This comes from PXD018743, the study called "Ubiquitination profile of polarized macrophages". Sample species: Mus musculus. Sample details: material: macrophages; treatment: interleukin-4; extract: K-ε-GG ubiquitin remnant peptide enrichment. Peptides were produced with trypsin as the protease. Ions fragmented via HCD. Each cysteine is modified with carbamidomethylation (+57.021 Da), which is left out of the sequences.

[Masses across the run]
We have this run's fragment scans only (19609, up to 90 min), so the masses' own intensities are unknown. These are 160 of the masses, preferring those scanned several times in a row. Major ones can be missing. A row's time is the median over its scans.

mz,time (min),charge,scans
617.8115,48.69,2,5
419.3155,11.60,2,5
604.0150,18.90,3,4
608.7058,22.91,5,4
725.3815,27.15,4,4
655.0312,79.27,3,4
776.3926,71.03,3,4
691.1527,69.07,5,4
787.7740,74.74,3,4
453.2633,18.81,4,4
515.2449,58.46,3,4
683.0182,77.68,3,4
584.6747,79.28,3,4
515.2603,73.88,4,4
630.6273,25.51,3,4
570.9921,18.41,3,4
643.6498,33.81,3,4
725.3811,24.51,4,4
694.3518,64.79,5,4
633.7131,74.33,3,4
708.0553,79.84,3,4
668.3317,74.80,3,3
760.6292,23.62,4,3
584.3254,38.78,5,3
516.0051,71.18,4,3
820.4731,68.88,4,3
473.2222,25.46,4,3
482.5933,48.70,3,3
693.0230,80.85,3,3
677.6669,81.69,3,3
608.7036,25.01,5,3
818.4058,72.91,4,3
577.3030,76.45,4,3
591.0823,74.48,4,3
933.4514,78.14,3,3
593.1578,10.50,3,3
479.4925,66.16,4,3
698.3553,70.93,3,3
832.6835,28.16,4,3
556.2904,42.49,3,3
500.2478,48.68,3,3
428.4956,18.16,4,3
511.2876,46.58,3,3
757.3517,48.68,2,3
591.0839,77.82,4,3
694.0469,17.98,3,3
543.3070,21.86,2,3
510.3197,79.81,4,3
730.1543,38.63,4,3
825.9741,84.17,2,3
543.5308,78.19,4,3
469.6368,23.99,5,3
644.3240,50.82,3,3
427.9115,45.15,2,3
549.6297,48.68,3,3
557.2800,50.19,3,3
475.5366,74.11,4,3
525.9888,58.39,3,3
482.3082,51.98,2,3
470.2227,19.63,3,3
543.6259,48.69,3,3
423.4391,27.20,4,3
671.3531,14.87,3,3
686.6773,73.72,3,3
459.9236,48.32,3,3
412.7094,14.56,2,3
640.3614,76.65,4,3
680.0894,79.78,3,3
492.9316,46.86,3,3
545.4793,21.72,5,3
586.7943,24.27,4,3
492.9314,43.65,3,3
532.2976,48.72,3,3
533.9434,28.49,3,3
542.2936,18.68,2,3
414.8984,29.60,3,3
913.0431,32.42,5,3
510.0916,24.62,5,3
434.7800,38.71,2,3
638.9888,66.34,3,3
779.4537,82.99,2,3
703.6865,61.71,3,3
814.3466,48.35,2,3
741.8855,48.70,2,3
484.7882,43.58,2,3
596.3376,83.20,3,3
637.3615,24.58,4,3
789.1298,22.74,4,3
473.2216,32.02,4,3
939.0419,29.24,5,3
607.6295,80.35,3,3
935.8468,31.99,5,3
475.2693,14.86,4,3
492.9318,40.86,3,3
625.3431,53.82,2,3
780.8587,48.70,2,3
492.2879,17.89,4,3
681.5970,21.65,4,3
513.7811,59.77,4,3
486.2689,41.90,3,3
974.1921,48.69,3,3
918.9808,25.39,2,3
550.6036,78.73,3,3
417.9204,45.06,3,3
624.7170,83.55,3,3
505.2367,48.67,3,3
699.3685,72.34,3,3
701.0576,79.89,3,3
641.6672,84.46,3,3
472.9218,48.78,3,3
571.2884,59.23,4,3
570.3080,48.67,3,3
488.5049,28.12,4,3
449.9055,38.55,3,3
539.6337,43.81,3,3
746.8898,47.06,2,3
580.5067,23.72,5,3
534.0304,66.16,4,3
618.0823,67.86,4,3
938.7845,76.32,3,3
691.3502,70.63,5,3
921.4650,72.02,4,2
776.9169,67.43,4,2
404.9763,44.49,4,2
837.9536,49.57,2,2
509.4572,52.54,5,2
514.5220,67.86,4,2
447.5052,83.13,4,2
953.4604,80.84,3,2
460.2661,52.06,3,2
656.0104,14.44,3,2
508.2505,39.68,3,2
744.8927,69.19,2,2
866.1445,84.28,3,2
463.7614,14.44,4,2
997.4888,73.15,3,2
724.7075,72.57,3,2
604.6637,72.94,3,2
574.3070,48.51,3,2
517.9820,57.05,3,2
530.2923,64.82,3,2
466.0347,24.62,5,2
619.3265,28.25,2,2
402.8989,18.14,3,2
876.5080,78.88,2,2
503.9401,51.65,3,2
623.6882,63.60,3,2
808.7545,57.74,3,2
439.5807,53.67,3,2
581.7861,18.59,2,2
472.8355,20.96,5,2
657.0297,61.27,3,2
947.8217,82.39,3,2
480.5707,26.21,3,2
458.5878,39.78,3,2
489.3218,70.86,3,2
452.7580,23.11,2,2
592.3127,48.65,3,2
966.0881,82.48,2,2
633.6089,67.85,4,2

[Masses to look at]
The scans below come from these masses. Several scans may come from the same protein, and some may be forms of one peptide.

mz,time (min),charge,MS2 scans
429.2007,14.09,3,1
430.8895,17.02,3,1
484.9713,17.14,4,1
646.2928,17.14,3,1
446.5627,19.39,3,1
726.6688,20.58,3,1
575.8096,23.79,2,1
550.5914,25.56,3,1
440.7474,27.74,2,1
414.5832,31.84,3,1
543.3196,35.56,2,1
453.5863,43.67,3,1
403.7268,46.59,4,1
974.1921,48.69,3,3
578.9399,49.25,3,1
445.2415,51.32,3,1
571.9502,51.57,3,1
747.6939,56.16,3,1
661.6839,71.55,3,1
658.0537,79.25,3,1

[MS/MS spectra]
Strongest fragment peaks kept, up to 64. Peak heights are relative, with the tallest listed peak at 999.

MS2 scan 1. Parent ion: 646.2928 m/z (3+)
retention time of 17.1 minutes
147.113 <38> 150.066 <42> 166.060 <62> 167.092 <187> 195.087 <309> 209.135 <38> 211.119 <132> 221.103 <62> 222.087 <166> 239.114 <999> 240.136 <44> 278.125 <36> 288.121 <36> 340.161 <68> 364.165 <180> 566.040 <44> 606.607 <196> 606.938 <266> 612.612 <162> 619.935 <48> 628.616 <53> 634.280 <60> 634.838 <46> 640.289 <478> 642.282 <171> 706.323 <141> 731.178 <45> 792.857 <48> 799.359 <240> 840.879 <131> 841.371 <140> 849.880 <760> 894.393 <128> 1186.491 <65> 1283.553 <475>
Marked peaks:
ion	m/z
y1	147.11
a2	211.12
b2-H2O	221.10
b2	239.11
internal-TGE	288.12
b3	340.16
y3	364.17
y14+++	612.61
prec-H2O+++	640.29
y9++	642.28
y10++	706.32
y12++	799.36
y13-H2O++	840.88
y13-NH3++	841.37
y13++	849.88
y6	894.39
y8	1186.49
y9	1283.55
Shortlist:
1) THTGEKPYECK[+114.0429]QCGK (confidence 98%)

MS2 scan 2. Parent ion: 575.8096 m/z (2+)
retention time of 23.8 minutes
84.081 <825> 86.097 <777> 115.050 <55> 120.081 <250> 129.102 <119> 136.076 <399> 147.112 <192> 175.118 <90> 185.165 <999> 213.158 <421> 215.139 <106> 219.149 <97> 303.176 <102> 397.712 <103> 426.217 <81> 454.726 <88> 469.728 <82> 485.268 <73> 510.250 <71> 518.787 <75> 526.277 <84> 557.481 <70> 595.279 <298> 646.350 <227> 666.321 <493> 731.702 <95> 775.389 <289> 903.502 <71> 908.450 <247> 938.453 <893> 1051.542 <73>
Marked peaks:
ion	m/z
imm. K-NH3	84.08
imm. L/I	86.10
y1-H2O	129.10
imm. Y	136.08
y1	147.11
a2	185.17
b2	213.16
y6++	469.73
y7++	526.28
y4	646.35
y5	775.39
y6	938.45
y7	1051.54
Shortlist:
1) VLYEK[+114.0429]EQK (confidence 98%)

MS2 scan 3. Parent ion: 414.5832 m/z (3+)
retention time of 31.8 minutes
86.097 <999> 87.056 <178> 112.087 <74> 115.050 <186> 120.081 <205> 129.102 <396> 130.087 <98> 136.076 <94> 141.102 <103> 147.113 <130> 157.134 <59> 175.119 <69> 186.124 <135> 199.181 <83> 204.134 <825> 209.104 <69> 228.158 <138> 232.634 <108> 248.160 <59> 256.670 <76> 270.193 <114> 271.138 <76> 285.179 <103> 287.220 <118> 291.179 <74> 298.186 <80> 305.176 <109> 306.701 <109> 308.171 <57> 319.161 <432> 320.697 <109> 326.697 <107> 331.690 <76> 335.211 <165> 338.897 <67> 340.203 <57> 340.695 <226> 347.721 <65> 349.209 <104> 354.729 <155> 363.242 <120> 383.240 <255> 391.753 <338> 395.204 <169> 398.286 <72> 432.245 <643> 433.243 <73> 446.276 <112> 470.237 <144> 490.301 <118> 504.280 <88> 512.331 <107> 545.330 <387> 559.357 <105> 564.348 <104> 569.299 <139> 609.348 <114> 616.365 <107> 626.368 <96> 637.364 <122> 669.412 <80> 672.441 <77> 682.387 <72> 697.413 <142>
Marked peaks:
ion	m/z
imm. L/I	86.10
imm. N	87.06
imm. R-NH3	112.09
y1-H2O	129.10
y1-NH3	130.09
y1	147.11
y2-H2O	186.12
y2	204.13
b3++	256.67
b2	270.19
b4-NH3++	305.18
y3	319.16
b5-H2O++	340.20
b5-NH3++	340.70
b5++	349.21
y4	432.25
b3	512.33
y5	545.33
b4-NH3	609.35
y6	616.37
b4	626.37
a5	669.41
b5	697.41
Shortlist:
1) RLK[+114.0429]NALLDGK (confidence 99%)

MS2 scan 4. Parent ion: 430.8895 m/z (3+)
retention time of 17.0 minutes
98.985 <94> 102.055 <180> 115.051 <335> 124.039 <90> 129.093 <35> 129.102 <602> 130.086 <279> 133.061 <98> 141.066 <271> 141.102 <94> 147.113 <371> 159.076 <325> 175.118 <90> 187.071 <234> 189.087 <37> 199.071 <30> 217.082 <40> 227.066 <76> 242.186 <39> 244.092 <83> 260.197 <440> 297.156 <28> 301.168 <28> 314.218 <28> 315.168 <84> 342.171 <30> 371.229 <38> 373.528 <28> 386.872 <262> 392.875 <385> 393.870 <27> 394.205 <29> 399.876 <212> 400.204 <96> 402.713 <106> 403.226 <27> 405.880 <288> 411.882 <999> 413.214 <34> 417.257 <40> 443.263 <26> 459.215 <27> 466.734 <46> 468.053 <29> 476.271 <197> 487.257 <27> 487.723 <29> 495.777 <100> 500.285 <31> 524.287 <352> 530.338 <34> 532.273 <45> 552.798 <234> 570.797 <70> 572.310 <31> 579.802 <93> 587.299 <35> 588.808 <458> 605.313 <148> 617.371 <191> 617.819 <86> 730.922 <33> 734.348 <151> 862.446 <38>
Marked peaks:
ion	m/z
imm. E	102.06
y1-H2O	129.10
y1-NH3	130.09
y1	147.11
a2	159.08
b2	187.07
y2-H2O	242.19
y2	260.20
b3-H2O	297.16
b3	315.17
y3-H2O	371.23
y9+++	411.88
y4	476.27
internal-EKK[+114.0429]	500.29
y8++	552.80
y5-H2O	587.30
y5	605.31
Shortlist:
1) GEKK[+114.0429]EESELK (confidence 75%)
2) GEK[+114.0429]KEESELK (confidence 20%)
The fragments leave the site open.

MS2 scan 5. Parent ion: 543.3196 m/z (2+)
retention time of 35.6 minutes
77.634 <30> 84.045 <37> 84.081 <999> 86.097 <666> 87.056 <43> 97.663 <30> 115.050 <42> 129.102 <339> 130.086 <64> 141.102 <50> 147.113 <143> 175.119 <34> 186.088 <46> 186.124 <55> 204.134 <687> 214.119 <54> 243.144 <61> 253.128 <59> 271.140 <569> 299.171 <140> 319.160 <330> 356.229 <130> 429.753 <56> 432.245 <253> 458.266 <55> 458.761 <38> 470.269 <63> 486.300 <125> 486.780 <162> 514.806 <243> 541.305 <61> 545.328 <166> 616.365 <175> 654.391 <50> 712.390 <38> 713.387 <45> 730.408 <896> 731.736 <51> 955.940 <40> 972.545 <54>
Against scan 3, this peptide measures about 156.10 Da lighter. The peaks in common include scan 3's y1, y2, y3, y4, y5 and y6. Moved by the same mass: scan 3's b3 to 356.23 (b2 here), b4 to 470.27 (b3 here), b5 to 541.31 (b4 here).
Marked peaks:
ion	m/z
imm. K-NH3	84.08
imm. L/I	86.10
imm. N	87.06
y1-H2O	129.10
y1-NH3	130.09
y1	147.11
internal-NA	186.09
y2-H2O	186.12
y2	204.13
internal-NAL	299.17
y3	319.16
b2	356.23
y4	432.25
b3	470.27
y8++	486.78
b4	541.31
y5	545.33
y6	616.37
b5	654.39
y7-H2O	712.39
y7-NH3	713.39
y7	730.41
y8	972.55
Shortlist:
1) LK[+114.0429]NALLDGK (confidence 99%)

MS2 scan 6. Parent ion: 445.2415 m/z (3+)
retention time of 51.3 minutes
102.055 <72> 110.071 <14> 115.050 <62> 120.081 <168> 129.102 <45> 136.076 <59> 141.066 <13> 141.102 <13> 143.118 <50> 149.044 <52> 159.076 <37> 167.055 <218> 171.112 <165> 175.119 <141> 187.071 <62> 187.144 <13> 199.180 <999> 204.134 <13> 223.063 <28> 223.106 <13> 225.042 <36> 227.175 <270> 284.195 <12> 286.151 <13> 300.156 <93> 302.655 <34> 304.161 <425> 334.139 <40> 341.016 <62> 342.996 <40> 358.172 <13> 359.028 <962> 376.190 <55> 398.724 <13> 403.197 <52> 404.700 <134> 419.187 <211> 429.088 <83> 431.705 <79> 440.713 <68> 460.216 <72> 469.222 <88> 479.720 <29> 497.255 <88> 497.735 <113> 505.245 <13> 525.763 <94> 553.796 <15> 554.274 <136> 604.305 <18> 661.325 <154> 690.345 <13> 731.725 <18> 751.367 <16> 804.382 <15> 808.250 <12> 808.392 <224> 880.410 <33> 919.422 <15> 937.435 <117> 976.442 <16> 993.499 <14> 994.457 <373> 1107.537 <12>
Marked peaks:
ion	m/z
imm. E	102.06
imm. F	120.08
internal-LG-CO	143.12
internal-GE-CO	159.08
internal-LG	171.11
y1	175.12
internal-GE	187.07
a2	199.18
b2	227.18
internal-ILG	284.20
y2-H2O	286.15
internal-LGE	300.16
y2	304.16
internal-GEF	334.14
internal-K[+114.0429]D	358.17
y5++	404.70
y3	419.19
y6-H2O++	460.22
y6++	469.22
y7++	497.74
y8++	554.27
y4	661.33
y5	808.39
y6-H2O	919.42
y6	937.44
y7-H2O	976.44
y7	994.46
y8	1107.54
Shortlist:
1) LILGEFK[+114.0429]DER (confidence 99%)

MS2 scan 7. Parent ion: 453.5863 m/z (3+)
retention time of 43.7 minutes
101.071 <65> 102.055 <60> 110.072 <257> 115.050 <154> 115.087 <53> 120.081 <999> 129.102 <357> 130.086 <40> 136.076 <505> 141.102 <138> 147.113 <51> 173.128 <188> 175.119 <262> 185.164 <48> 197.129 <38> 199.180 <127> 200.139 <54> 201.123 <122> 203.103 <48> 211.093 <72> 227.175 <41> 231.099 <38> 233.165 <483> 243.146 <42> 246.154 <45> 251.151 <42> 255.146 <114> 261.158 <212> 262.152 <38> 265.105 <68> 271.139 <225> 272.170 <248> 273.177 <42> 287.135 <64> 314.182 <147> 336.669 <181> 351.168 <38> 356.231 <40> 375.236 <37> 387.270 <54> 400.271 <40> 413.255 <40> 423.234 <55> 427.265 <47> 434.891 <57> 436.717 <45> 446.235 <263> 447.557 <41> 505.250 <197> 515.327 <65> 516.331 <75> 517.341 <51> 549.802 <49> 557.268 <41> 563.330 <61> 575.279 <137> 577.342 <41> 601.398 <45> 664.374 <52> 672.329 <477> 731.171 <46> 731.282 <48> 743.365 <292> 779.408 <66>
Marked peaks:
ion	m/z
imm. E	102.06
imm. F	120.08
y1	175.12
internal-LI-CO	199.18
internal-LI	227.18
a2	233.17
b2-H2O	243.15
y2-NH3	255.15
b2	261.16
y2	272.17
internal-K[+114.0429]A	314.18
y6++	336.67
b3-H2O	356.23
internal-IK[+114.0429]A	427.27
y4	446.24
y9++	549.80
y5-H2O	557.27
y5	575.28
y6	672.33
y7	743.37
Shortlist:
1) FLIK[+114.0429]APESSPR (confidence 99%)

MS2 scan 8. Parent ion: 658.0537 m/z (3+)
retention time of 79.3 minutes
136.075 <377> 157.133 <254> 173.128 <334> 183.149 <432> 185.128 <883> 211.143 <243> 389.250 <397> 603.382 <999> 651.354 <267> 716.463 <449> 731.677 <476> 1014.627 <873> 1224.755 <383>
Marked peaks:
ion	m/z
a2	157.13
internal-PI-CO	183.15
b2	185.13
internal-PI	211.14
y2	389.25
y4	603.38
y5	716.46
y8	1014.63
y10	1224.76
Shortlist:
1) LASLESFPIGQLITLK[+114.0429]K (confidence 85%)

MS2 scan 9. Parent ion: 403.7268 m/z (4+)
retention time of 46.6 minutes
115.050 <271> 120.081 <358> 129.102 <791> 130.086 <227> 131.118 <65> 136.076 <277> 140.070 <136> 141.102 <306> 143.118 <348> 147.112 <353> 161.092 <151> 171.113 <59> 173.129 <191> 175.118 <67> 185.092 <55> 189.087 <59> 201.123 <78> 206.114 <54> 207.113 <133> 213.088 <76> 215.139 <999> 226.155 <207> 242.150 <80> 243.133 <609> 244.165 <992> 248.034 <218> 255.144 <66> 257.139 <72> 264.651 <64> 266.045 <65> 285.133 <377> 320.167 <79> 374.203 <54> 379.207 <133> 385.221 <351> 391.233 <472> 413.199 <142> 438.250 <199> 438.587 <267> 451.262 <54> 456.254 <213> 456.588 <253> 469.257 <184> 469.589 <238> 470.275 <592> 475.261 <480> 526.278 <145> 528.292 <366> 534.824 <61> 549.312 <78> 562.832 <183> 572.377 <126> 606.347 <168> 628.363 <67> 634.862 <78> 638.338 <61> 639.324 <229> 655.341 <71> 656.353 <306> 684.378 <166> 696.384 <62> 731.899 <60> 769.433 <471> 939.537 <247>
Marked peaks:
ion	m/z
imm. F	120.08
y1-H2O	129.10
y1-NH3	130.09
internal-GI-CO	143.12
y1	147.11
internal-TS-CO	161.09
internal-GI	171.11
internal-TS	189.09
a2	215.14
y2-H2O	226.16
internal-LQ	242.15
b2	243.13
y2	244.17
internal-HF-CO	257.14
y4++	264.65
internal-HF	285.13
y5-NH3++	320.17
y3-NH3	374.20
internal-LQH	379.21
y6++	385.22
y3	391.23
b4-H2O	413.20
y8++	470.28
internal-LQHF	526.28
y4	528.29
y10++	634.86
y5-NH3	639.32
b5-H2O	655.34
y5	656.35
y6	769.43
y8	939.54
Shortlist:
1) IETSK[+114.0429]GILQHFPK (confidence 99%)

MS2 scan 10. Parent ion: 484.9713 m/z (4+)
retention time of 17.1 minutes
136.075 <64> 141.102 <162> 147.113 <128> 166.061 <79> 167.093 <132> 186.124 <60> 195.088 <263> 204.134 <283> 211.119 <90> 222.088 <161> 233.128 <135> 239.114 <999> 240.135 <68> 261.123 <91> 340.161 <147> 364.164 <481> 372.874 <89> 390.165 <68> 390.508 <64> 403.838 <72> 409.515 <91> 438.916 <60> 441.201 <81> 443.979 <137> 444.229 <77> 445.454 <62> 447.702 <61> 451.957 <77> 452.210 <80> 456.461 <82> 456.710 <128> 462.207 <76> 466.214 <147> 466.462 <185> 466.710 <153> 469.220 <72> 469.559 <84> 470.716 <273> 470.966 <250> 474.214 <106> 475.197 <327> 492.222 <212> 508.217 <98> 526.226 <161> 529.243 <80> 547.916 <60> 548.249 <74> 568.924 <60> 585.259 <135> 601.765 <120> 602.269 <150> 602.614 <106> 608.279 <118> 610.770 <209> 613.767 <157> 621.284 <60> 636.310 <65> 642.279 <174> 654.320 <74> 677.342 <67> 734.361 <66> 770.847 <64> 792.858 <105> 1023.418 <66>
The same neutral mass as scan 1, at another charge and at about the same time. Recurring here: that scan's b2, b3, y1, y3 and y9++.
Marked peaks:
ion	m/z
imm. Y	136.08
y1	147.11
y2-H2O	186.12
y2	204.13
a2	211.12
internal-PY-CO	233.13
b2	239.11
internal-PY	261.12
b3	340.16
y3	364.16
internal-PYE	390.17
y6++	447.70
y4-H2O	474.21
y4-NH3	475.20
y4	492.22
b5-H2O	508.22
b5	526.23
b6-H2O	636.31
y9++	642.28
b6	654.32
y5	734.36
y11++	770.85
Shortlist:
1) THTGEKPYECK[+114.0429]QCGK (confidence 99%)

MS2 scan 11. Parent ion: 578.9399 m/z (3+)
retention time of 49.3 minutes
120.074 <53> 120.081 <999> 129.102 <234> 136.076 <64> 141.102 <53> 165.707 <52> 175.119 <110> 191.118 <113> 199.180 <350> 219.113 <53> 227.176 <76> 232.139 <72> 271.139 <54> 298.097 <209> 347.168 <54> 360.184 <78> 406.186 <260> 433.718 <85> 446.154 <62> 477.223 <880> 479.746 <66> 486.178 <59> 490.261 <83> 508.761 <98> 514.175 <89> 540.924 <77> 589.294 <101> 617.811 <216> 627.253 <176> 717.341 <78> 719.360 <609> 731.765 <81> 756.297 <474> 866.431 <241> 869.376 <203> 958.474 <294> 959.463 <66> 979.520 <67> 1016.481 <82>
Marked peaks:
ion	m/z
imm. F	120.08
y1	175.12
b2	298.10
y5++	360.18
y3	406.19
y6++	433.72
y4	477.22
a4	486.18
y7++	490.26
b4	514.18
b5	627.25
y5	719.36
b6	756.30
y6	866.43
b7	869.38
y7	979.52
Shortlist:
1) HCSELELFK[+114.0429]AACR (confidence 99%)

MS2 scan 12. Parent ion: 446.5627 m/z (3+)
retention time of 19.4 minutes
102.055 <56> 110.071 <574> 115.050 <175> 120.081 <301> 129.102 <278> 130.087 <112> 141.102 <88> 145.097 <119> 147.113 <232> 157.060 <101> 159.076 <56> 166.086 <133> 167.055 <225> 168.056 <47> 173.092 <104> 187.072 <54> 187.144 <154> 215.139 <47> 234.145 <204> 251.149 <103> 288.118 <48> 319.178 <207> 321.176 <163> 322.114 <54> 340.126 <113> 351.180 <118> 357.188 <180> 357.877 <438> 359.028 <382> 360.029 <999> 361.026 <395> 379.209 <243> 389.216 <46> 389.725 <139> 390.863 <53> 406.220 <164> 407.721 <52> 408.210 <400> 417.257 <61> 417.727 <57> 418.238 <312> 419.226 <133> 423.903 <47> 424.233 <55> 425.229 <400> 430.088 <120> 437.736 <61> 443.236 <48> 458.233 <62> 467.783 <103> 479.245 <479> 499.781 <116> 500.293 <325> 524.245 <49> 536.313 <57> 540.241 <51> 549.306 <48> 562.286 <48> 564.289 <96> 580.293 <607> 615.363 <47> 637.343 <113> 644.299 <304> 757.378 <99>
Marked peaks:
ion	m/z
imm. H	110.07
y4-CH4SO++	319.18
b3-H2O	322.11
b3	340.13
y4++	351.18
y8+++	379.21
y5++	407.72
y2	417.26
prec-CH4SO+++	425.23
y6++	443.24
y7-CH4SO++	467.78
y7++	499.78
y3-CH4SO	500.29
b5	524.25
y3	564.29
Shortlist:
1) SDHLALHM[+15.9949]K[+114.0429]R (confidence 90%)

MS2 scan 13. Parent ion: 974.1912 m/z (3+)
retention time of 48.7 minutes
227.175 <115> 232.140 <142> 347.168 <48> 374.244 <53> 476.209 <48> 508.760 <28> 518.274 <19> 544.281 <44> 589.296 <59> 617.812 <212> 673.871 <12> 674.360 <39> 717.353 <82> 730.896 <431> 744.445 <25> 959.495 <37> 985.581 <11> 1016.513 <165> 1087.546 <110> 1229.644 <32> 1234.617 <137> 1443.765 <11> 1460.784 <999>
Marked peaks: -
Shortlist: unassigned

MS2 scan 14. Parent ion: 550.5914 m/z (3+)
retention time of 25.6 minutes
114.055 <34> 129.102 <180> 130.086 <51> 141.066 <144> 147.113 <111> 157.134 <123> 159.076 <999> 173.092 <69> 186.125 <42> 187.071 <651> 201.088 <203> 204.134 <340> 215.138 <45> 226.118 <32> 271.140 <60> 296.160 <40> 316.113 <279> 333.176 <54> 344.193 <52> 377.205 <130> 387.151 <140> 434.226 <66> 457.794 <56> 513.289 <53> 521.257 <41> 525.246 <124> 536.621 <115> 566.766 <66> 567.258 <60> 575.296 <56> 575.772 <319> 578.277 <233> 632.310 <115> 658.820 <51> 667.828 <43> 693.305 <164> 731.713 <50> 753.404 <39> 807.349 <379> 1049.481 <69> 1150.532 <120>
Marked peaks:
ion	m/z
y1-H2O	129.10
y1-NH3	130.09
y1	147.11
a2	159.08
internal-AE-CO	173.09
y2-H2O	186.13
b2	187.07
internal-AE	201.09
y2	204.13
internal-LT	215.14
b3	316.11
y3	333.18
internal-TK[+114.0429]	344.19
b4	387.15
y4	434.23
y5	521.26
y9++	525.25
y10-H2O++	566.77
y10-NH3++	567.26
y10++	575.77
y6	578.28
y11++	632.31
y12-H2O++	658.82
y12++	667.83
y7	693.31
y8	807.35
y9	1049.48
y10	1150.53
Shortlist:
1) DAEALTK[+114.0429]NDGSTEGK (confidence 99%)

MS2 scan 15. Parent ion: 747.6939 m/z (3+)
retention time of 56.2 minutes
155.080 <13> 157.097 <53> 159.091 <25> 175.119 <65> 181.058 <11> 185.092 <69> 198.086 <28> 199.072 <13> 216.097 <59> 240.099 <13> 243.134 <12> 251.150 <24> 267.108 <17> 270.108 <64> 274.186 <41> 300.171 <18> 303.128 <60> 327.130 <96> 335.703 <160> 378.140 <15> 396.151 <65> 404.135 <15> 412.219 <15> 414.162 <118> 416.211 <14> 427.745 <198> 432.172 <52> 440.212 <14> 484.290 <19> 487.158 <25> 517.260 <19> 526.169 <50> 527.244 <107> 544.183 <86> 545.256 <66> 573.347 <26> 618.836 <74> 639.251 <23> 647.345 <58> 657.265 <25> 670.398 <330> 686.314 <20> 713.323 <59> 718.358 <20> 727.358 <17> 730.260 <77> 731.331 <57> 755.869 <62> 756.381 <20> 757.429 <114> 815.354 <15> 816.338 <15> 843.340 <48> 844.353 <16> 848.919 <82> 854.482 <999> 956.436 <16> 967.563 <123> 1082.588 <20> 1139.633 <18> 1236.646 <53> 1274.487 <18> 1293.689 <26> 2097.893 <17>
Marked peaks:
ion	m/z
internal-GP	155.08
internal-PS-CO	157.10
imm. W	159.09
y1	175.12
internal-PS	185.09
internal-SQ-H2O	198.09
b2-H2O	199.07
internal-SQ	216.10
internal-PGD	270.11
y2	274.19
internal-LW	300.17
internal-SSQ	303.13
internal-GPGD	327.13
y5++	335.70
internal-WGC	404.14
b4-H2O	414.16
internal-SSQL	416.21
y7++	427.75
b4	432.17
y8++	484.29
a5	517.26
b5-H2O	527.24
b5	545.26
y4	573.35
y11++	618.84
y12++	647.35
y5	670.40
b6-H2O	713.32
y13-H2O++	718.36
y13++	727.36
b6	731.33
y14++	755.87
y6	757.43
y15++	848.92
y7	854.48
y8	967.56
y9	1082.59
y12	1293.69
Shortlist:
1) ESSQLWGCGPGDLPSPGK[+114.0429]VR (confidence 99%)

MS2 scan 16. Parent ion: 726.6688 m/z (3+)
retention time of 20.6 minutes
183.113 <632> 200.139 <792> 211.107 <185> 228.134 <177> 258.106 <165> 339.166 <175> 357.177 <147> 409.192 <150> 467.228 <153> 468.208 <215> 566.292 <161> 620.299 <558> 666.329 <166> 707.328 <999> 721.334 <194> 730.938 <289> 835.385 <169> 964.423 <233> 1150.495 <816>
Marked peaks:
ion	m/z
a2	200.14
b2-NH3	211.11
b2	228.13
internal-EQ	258.11
b3-H2O	339.17
b3	357.18
y8-H2O++	409.19
b4-H2O	467.23
b4-NH3	468.21
b5-H2O	566.29
y6	620.30
y7	707.33
y8	835.39
y9	964.42
y11	1150.50
Shortlist:
1) QVEQVDSK[+114.0429]GEEQSSGNSQK (confidence 90%)

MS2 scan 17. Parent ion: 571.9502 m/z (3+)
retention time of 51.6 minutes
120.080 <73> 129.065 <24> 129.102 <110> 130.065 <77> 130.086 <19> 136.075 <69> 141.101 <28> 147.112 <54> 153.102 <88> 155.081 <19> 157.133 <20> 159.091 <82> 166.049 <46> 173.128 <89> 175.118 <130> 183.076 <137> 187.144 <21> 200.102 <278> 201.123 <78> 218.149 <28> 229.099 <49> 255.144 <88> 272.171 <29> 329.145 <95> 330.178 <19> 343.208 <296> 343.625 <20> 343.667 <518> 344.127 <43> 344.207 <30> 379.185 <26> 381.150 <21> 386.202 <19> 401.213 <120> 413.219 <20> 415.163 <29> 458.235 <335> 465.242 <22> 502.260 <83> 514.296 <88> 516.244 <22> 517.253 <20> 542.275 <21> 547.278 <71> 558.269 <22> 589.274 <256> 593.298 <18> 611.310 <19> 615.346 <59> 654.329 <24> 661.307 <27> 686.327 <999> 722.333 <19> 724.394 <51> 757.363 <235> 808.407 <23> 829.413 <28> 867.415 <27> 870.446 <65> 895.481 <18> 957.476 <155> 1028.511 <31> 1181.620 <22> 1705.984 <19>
Marked peaks:
ion	m/z
imm. W	159.09
internal-SL-CO	173.13
y1	175.12
b2-NH3	183.08
b2	200.10
internal-SL	201.12
internal-PM	229.10
y2-NH3	255.14
y2	272.17
b3	329.15
internal-K[+114.0429]S	330.18
y3	343.21
y6++	343.67
internal-PMD	344.13
b5++	379.19
internal-LAPM	413.22
internal-APMD	415.16
y4	458.24
internal-K[+114.0429]SLA	514.30
internal-EWK[+114.0429]	558.27
y5	589.27
y6	686.33
b5	757.36
y8	870.45
b7	957.48
b8	1028.51
Shortlist:
1) AQEWK[+114.0429]SLAPMDAPR (confidence 99%)

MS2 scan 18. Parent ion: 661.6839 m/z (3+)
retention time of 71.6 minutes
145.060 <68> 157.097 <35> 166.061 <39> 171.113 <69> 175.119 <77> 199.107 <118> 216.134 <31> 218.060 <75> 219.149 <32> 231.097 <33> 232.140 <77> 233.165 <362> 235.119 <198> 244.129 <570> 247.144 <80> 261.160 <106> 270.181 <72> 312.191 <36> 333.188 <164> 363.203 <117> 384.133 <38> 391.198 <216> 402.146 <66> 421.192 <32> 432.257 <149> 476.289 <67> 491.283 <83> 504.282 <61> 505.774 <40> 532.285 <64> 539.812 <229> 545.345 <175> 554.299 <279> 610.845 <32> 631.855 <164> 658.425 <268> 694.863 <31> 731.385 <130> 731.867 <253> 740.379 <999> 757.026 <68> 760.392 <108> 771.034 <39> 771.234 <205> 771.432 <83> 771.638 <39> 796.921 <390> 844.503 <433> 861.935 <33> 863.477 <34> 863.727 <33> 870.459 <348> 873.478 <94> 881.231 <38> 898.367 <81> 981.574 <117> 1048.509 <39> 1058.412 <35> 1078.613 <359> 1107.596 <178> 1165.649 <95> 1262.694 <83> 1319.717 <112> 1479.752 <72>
Marked peaks:
ion	m/z
b2	145.06
internal-GV	157.10
y1	175.12
a3	216.13
internal-CG	218.06
internal-VF-CO	219.15
y2	232.14
internal-FI-CO	233.17
internal-PH	235.12
b3	244.13
internal-VF	247.14
internal-FI	261.16
y3	333.19
a4	363.20
b4	391.20
internal-CGPS	402.15
internal-FIC	421.19
y4	432.26
a5	476.29
y8++	491.28
b5	504.28
y9++	539.81
y5	545.35
y11++	631.86
y6	658.43
y13-NH3++	731.87
y13++	740.38
y14++	796.92
y7	844.50
y15-NH3++	861.94
y15++	870.46
y9	1078.61
y10	1165.65
y11	1262.69
y12	1319.72
y13	1479.75
Shortlist:
1) SGVFICGPSPHWLLVTGR (confidence 90%)

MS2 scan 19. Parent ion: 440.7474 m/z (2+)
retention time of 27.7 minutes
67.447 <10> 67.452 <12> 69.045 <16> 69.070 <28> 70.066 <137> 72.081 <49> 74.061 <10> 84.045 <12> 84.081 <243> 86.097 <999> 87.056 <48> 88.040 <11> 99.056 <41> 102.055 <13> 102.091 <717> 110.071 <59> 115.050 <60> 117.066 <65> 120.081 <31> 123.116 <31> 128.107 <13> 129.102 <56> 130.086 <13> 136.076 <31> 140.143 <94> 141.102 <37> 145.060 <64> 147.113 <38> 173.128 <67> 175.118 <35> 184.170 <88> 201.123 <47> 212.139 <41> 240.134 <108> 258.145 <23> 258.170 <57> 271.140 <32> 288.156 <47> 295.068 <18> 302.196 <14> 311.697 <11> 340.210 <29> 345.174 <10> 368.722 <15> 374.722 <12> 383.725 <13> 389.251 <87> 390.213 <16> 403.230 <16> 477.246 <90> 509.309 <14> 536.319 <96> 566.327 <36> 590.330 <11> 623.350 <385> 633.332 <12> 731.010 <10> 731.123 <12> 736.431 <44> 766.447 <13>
Marked peaks:
ion	m/z
imm. K-NH3	84.08
imm. L/I	86.10
a2	117.07
imm. F	120.08
y1-H2O	129.10
y1-NH3	130.09
b2	145.06
y1	147.11
internal-SI-CO	173.13
internal-SI	201.12
b3-H2O	240.13
b3	258.15
internal-SIS	288.16
b4	345.17
y5++	368.72
y2	389.25
internal-FK[+114.0429]	390.21
y6-H2O++	403.23
internal-SFK[+114.0429]	477.25
y3	536.32
internal-ISFK[+114.0429]	590.33
y4	623.35
y5	736.43
Shortlist:
1) GSISFK[+114.0429]K (confidence 99%)

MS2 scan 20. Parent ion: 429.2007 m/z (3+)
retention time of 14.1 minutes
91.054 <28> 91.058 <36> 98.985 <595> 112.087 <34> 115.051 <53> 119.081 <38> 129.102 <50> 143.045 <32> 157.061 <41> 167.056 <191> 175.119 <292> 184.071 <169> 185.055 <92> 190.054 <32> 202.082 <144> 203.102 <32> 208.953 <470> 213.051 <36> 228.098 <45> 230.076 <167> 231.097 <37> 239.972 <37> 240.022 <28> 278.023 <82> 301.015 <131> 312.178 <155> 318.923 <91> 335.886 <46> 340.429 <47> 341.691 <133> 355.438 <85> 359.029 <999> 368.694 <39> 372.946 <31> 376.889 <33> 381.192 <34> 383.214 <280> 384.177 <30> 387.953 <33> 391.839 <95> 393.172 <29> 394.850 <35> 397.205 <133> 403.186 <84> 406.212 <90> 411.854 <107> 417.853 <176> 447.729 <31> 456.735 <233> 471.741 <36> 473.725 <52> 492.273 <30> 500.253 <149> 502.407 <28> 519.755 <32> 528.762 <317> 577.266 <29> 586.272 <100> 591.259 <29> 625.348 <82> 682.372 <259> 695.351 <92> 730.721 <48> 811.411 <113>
Marked peaks:
ion	m/z
imm. R-NH3	112.09
y1	175.12
a2	202.08
b2-NH3	213.05
b2	230.08
y2	312.18
y5++	341.69
y3	383.21
y6-H2O++	397.21
y6++	406.21
y7-H2O++	447.73
y7++	456.74
y8++	500.25
y9-H2O++	519.76
y9++	528.76
y10-H2O++	577.27
y10++	586.27
y4	625.35
y5	682.37
y6	811.41
Shortlist:
1) NDGSTEGK[+114.0429]AHR (confidence 99%)

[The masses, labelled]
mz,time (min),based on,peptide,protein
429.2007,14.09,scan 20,NDGSTEGK[+114.0429]AHR,Cpsf1
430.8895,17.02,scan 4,GEKK[+114.0429]EESELK (site uncertain),a variant or close relative of Klf6
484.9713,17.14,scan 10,THTGEKPYECK[+114.0429]QCGK,a variant or close relative of Klf6
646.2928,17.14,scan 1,THTGEKPYECK[+114.0429]QCGK,a variant or close relative of Klf6
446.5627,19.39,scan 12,SDHLALHM[+15.9949]K[+114.0429]R,Klf6 (or a close relative)
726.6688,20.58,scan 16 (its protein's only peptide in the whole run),QVEQVDSK[+114.0429]GEEQSSGNSQK,Recql (rests on one peptide)
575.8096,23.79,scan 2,VLYEK[+114.0429]EQK,Cpsf1
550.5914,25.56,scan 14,DAEALTK[+114.0429]NDGSTEGK,Cpsf1
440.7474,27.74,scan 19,GSISFK[+114.0429]K,Tlr4
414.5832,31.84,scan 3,RLK[+114.0429]NALLDGK,Tlr4
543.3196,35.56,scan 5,LK[+114.0429]NALLDGK,Tlr4
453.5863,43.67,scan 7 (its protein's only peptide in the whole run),FLIK[+114.0429]APESSPR,Utp14b (rests on one peptide)
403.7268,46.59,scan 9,IETSK[+114.0429]GILQHFPK,Tlr4
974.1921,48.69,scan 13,unknown,-
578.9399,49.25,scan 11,HCSELELFK[+114.0429]AACR,Klhl9
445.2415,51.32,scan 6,LILGEFK[+114.0429]DER,Tlr4
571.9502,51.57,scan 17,AQEWK[+114.0429]SLAPMDAPR,Klhl9
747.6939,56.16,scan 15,ESSQLWGCGPGDLPSPGK[+114.0429]VR,Klf6
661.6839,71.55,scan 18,SGVFICGPSPHWLLVTGR,Cpsf1
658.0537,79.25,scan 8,LASLESFPIGQLITLK[+114.0429]K,Tlr4

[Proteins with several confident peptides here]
- Scans 1, 4, 10, 12 and 15: 4 peptides of Krueppel-like factor 6 (Klf6, O08584) or of its close relatives.
- Scans 2, 14, 18 and 20: 4 peptides of Cleavage and polyadenylation specificity factor subunit 1 (Cpsf1, Q9EPU4). These scans cover residues 46-63, 939-956 and 1160-1167 of its 1441 residues.
- Scans 3, 5, 6, 8, 9 and 19: 6 peptides of Toll-like receptor 4 (Tlr4, Q9QUK6). These scans cover residues 137-153, 257-266, 361-367, 554-566 and 808-817 of its 835 residues.
- Scans 11 and 17: 2 peptides of Kelch-like protein 9 (Klhl9, Q6ZPT1). These scans cover residues 209-221 and 324-337 of its 617 residues.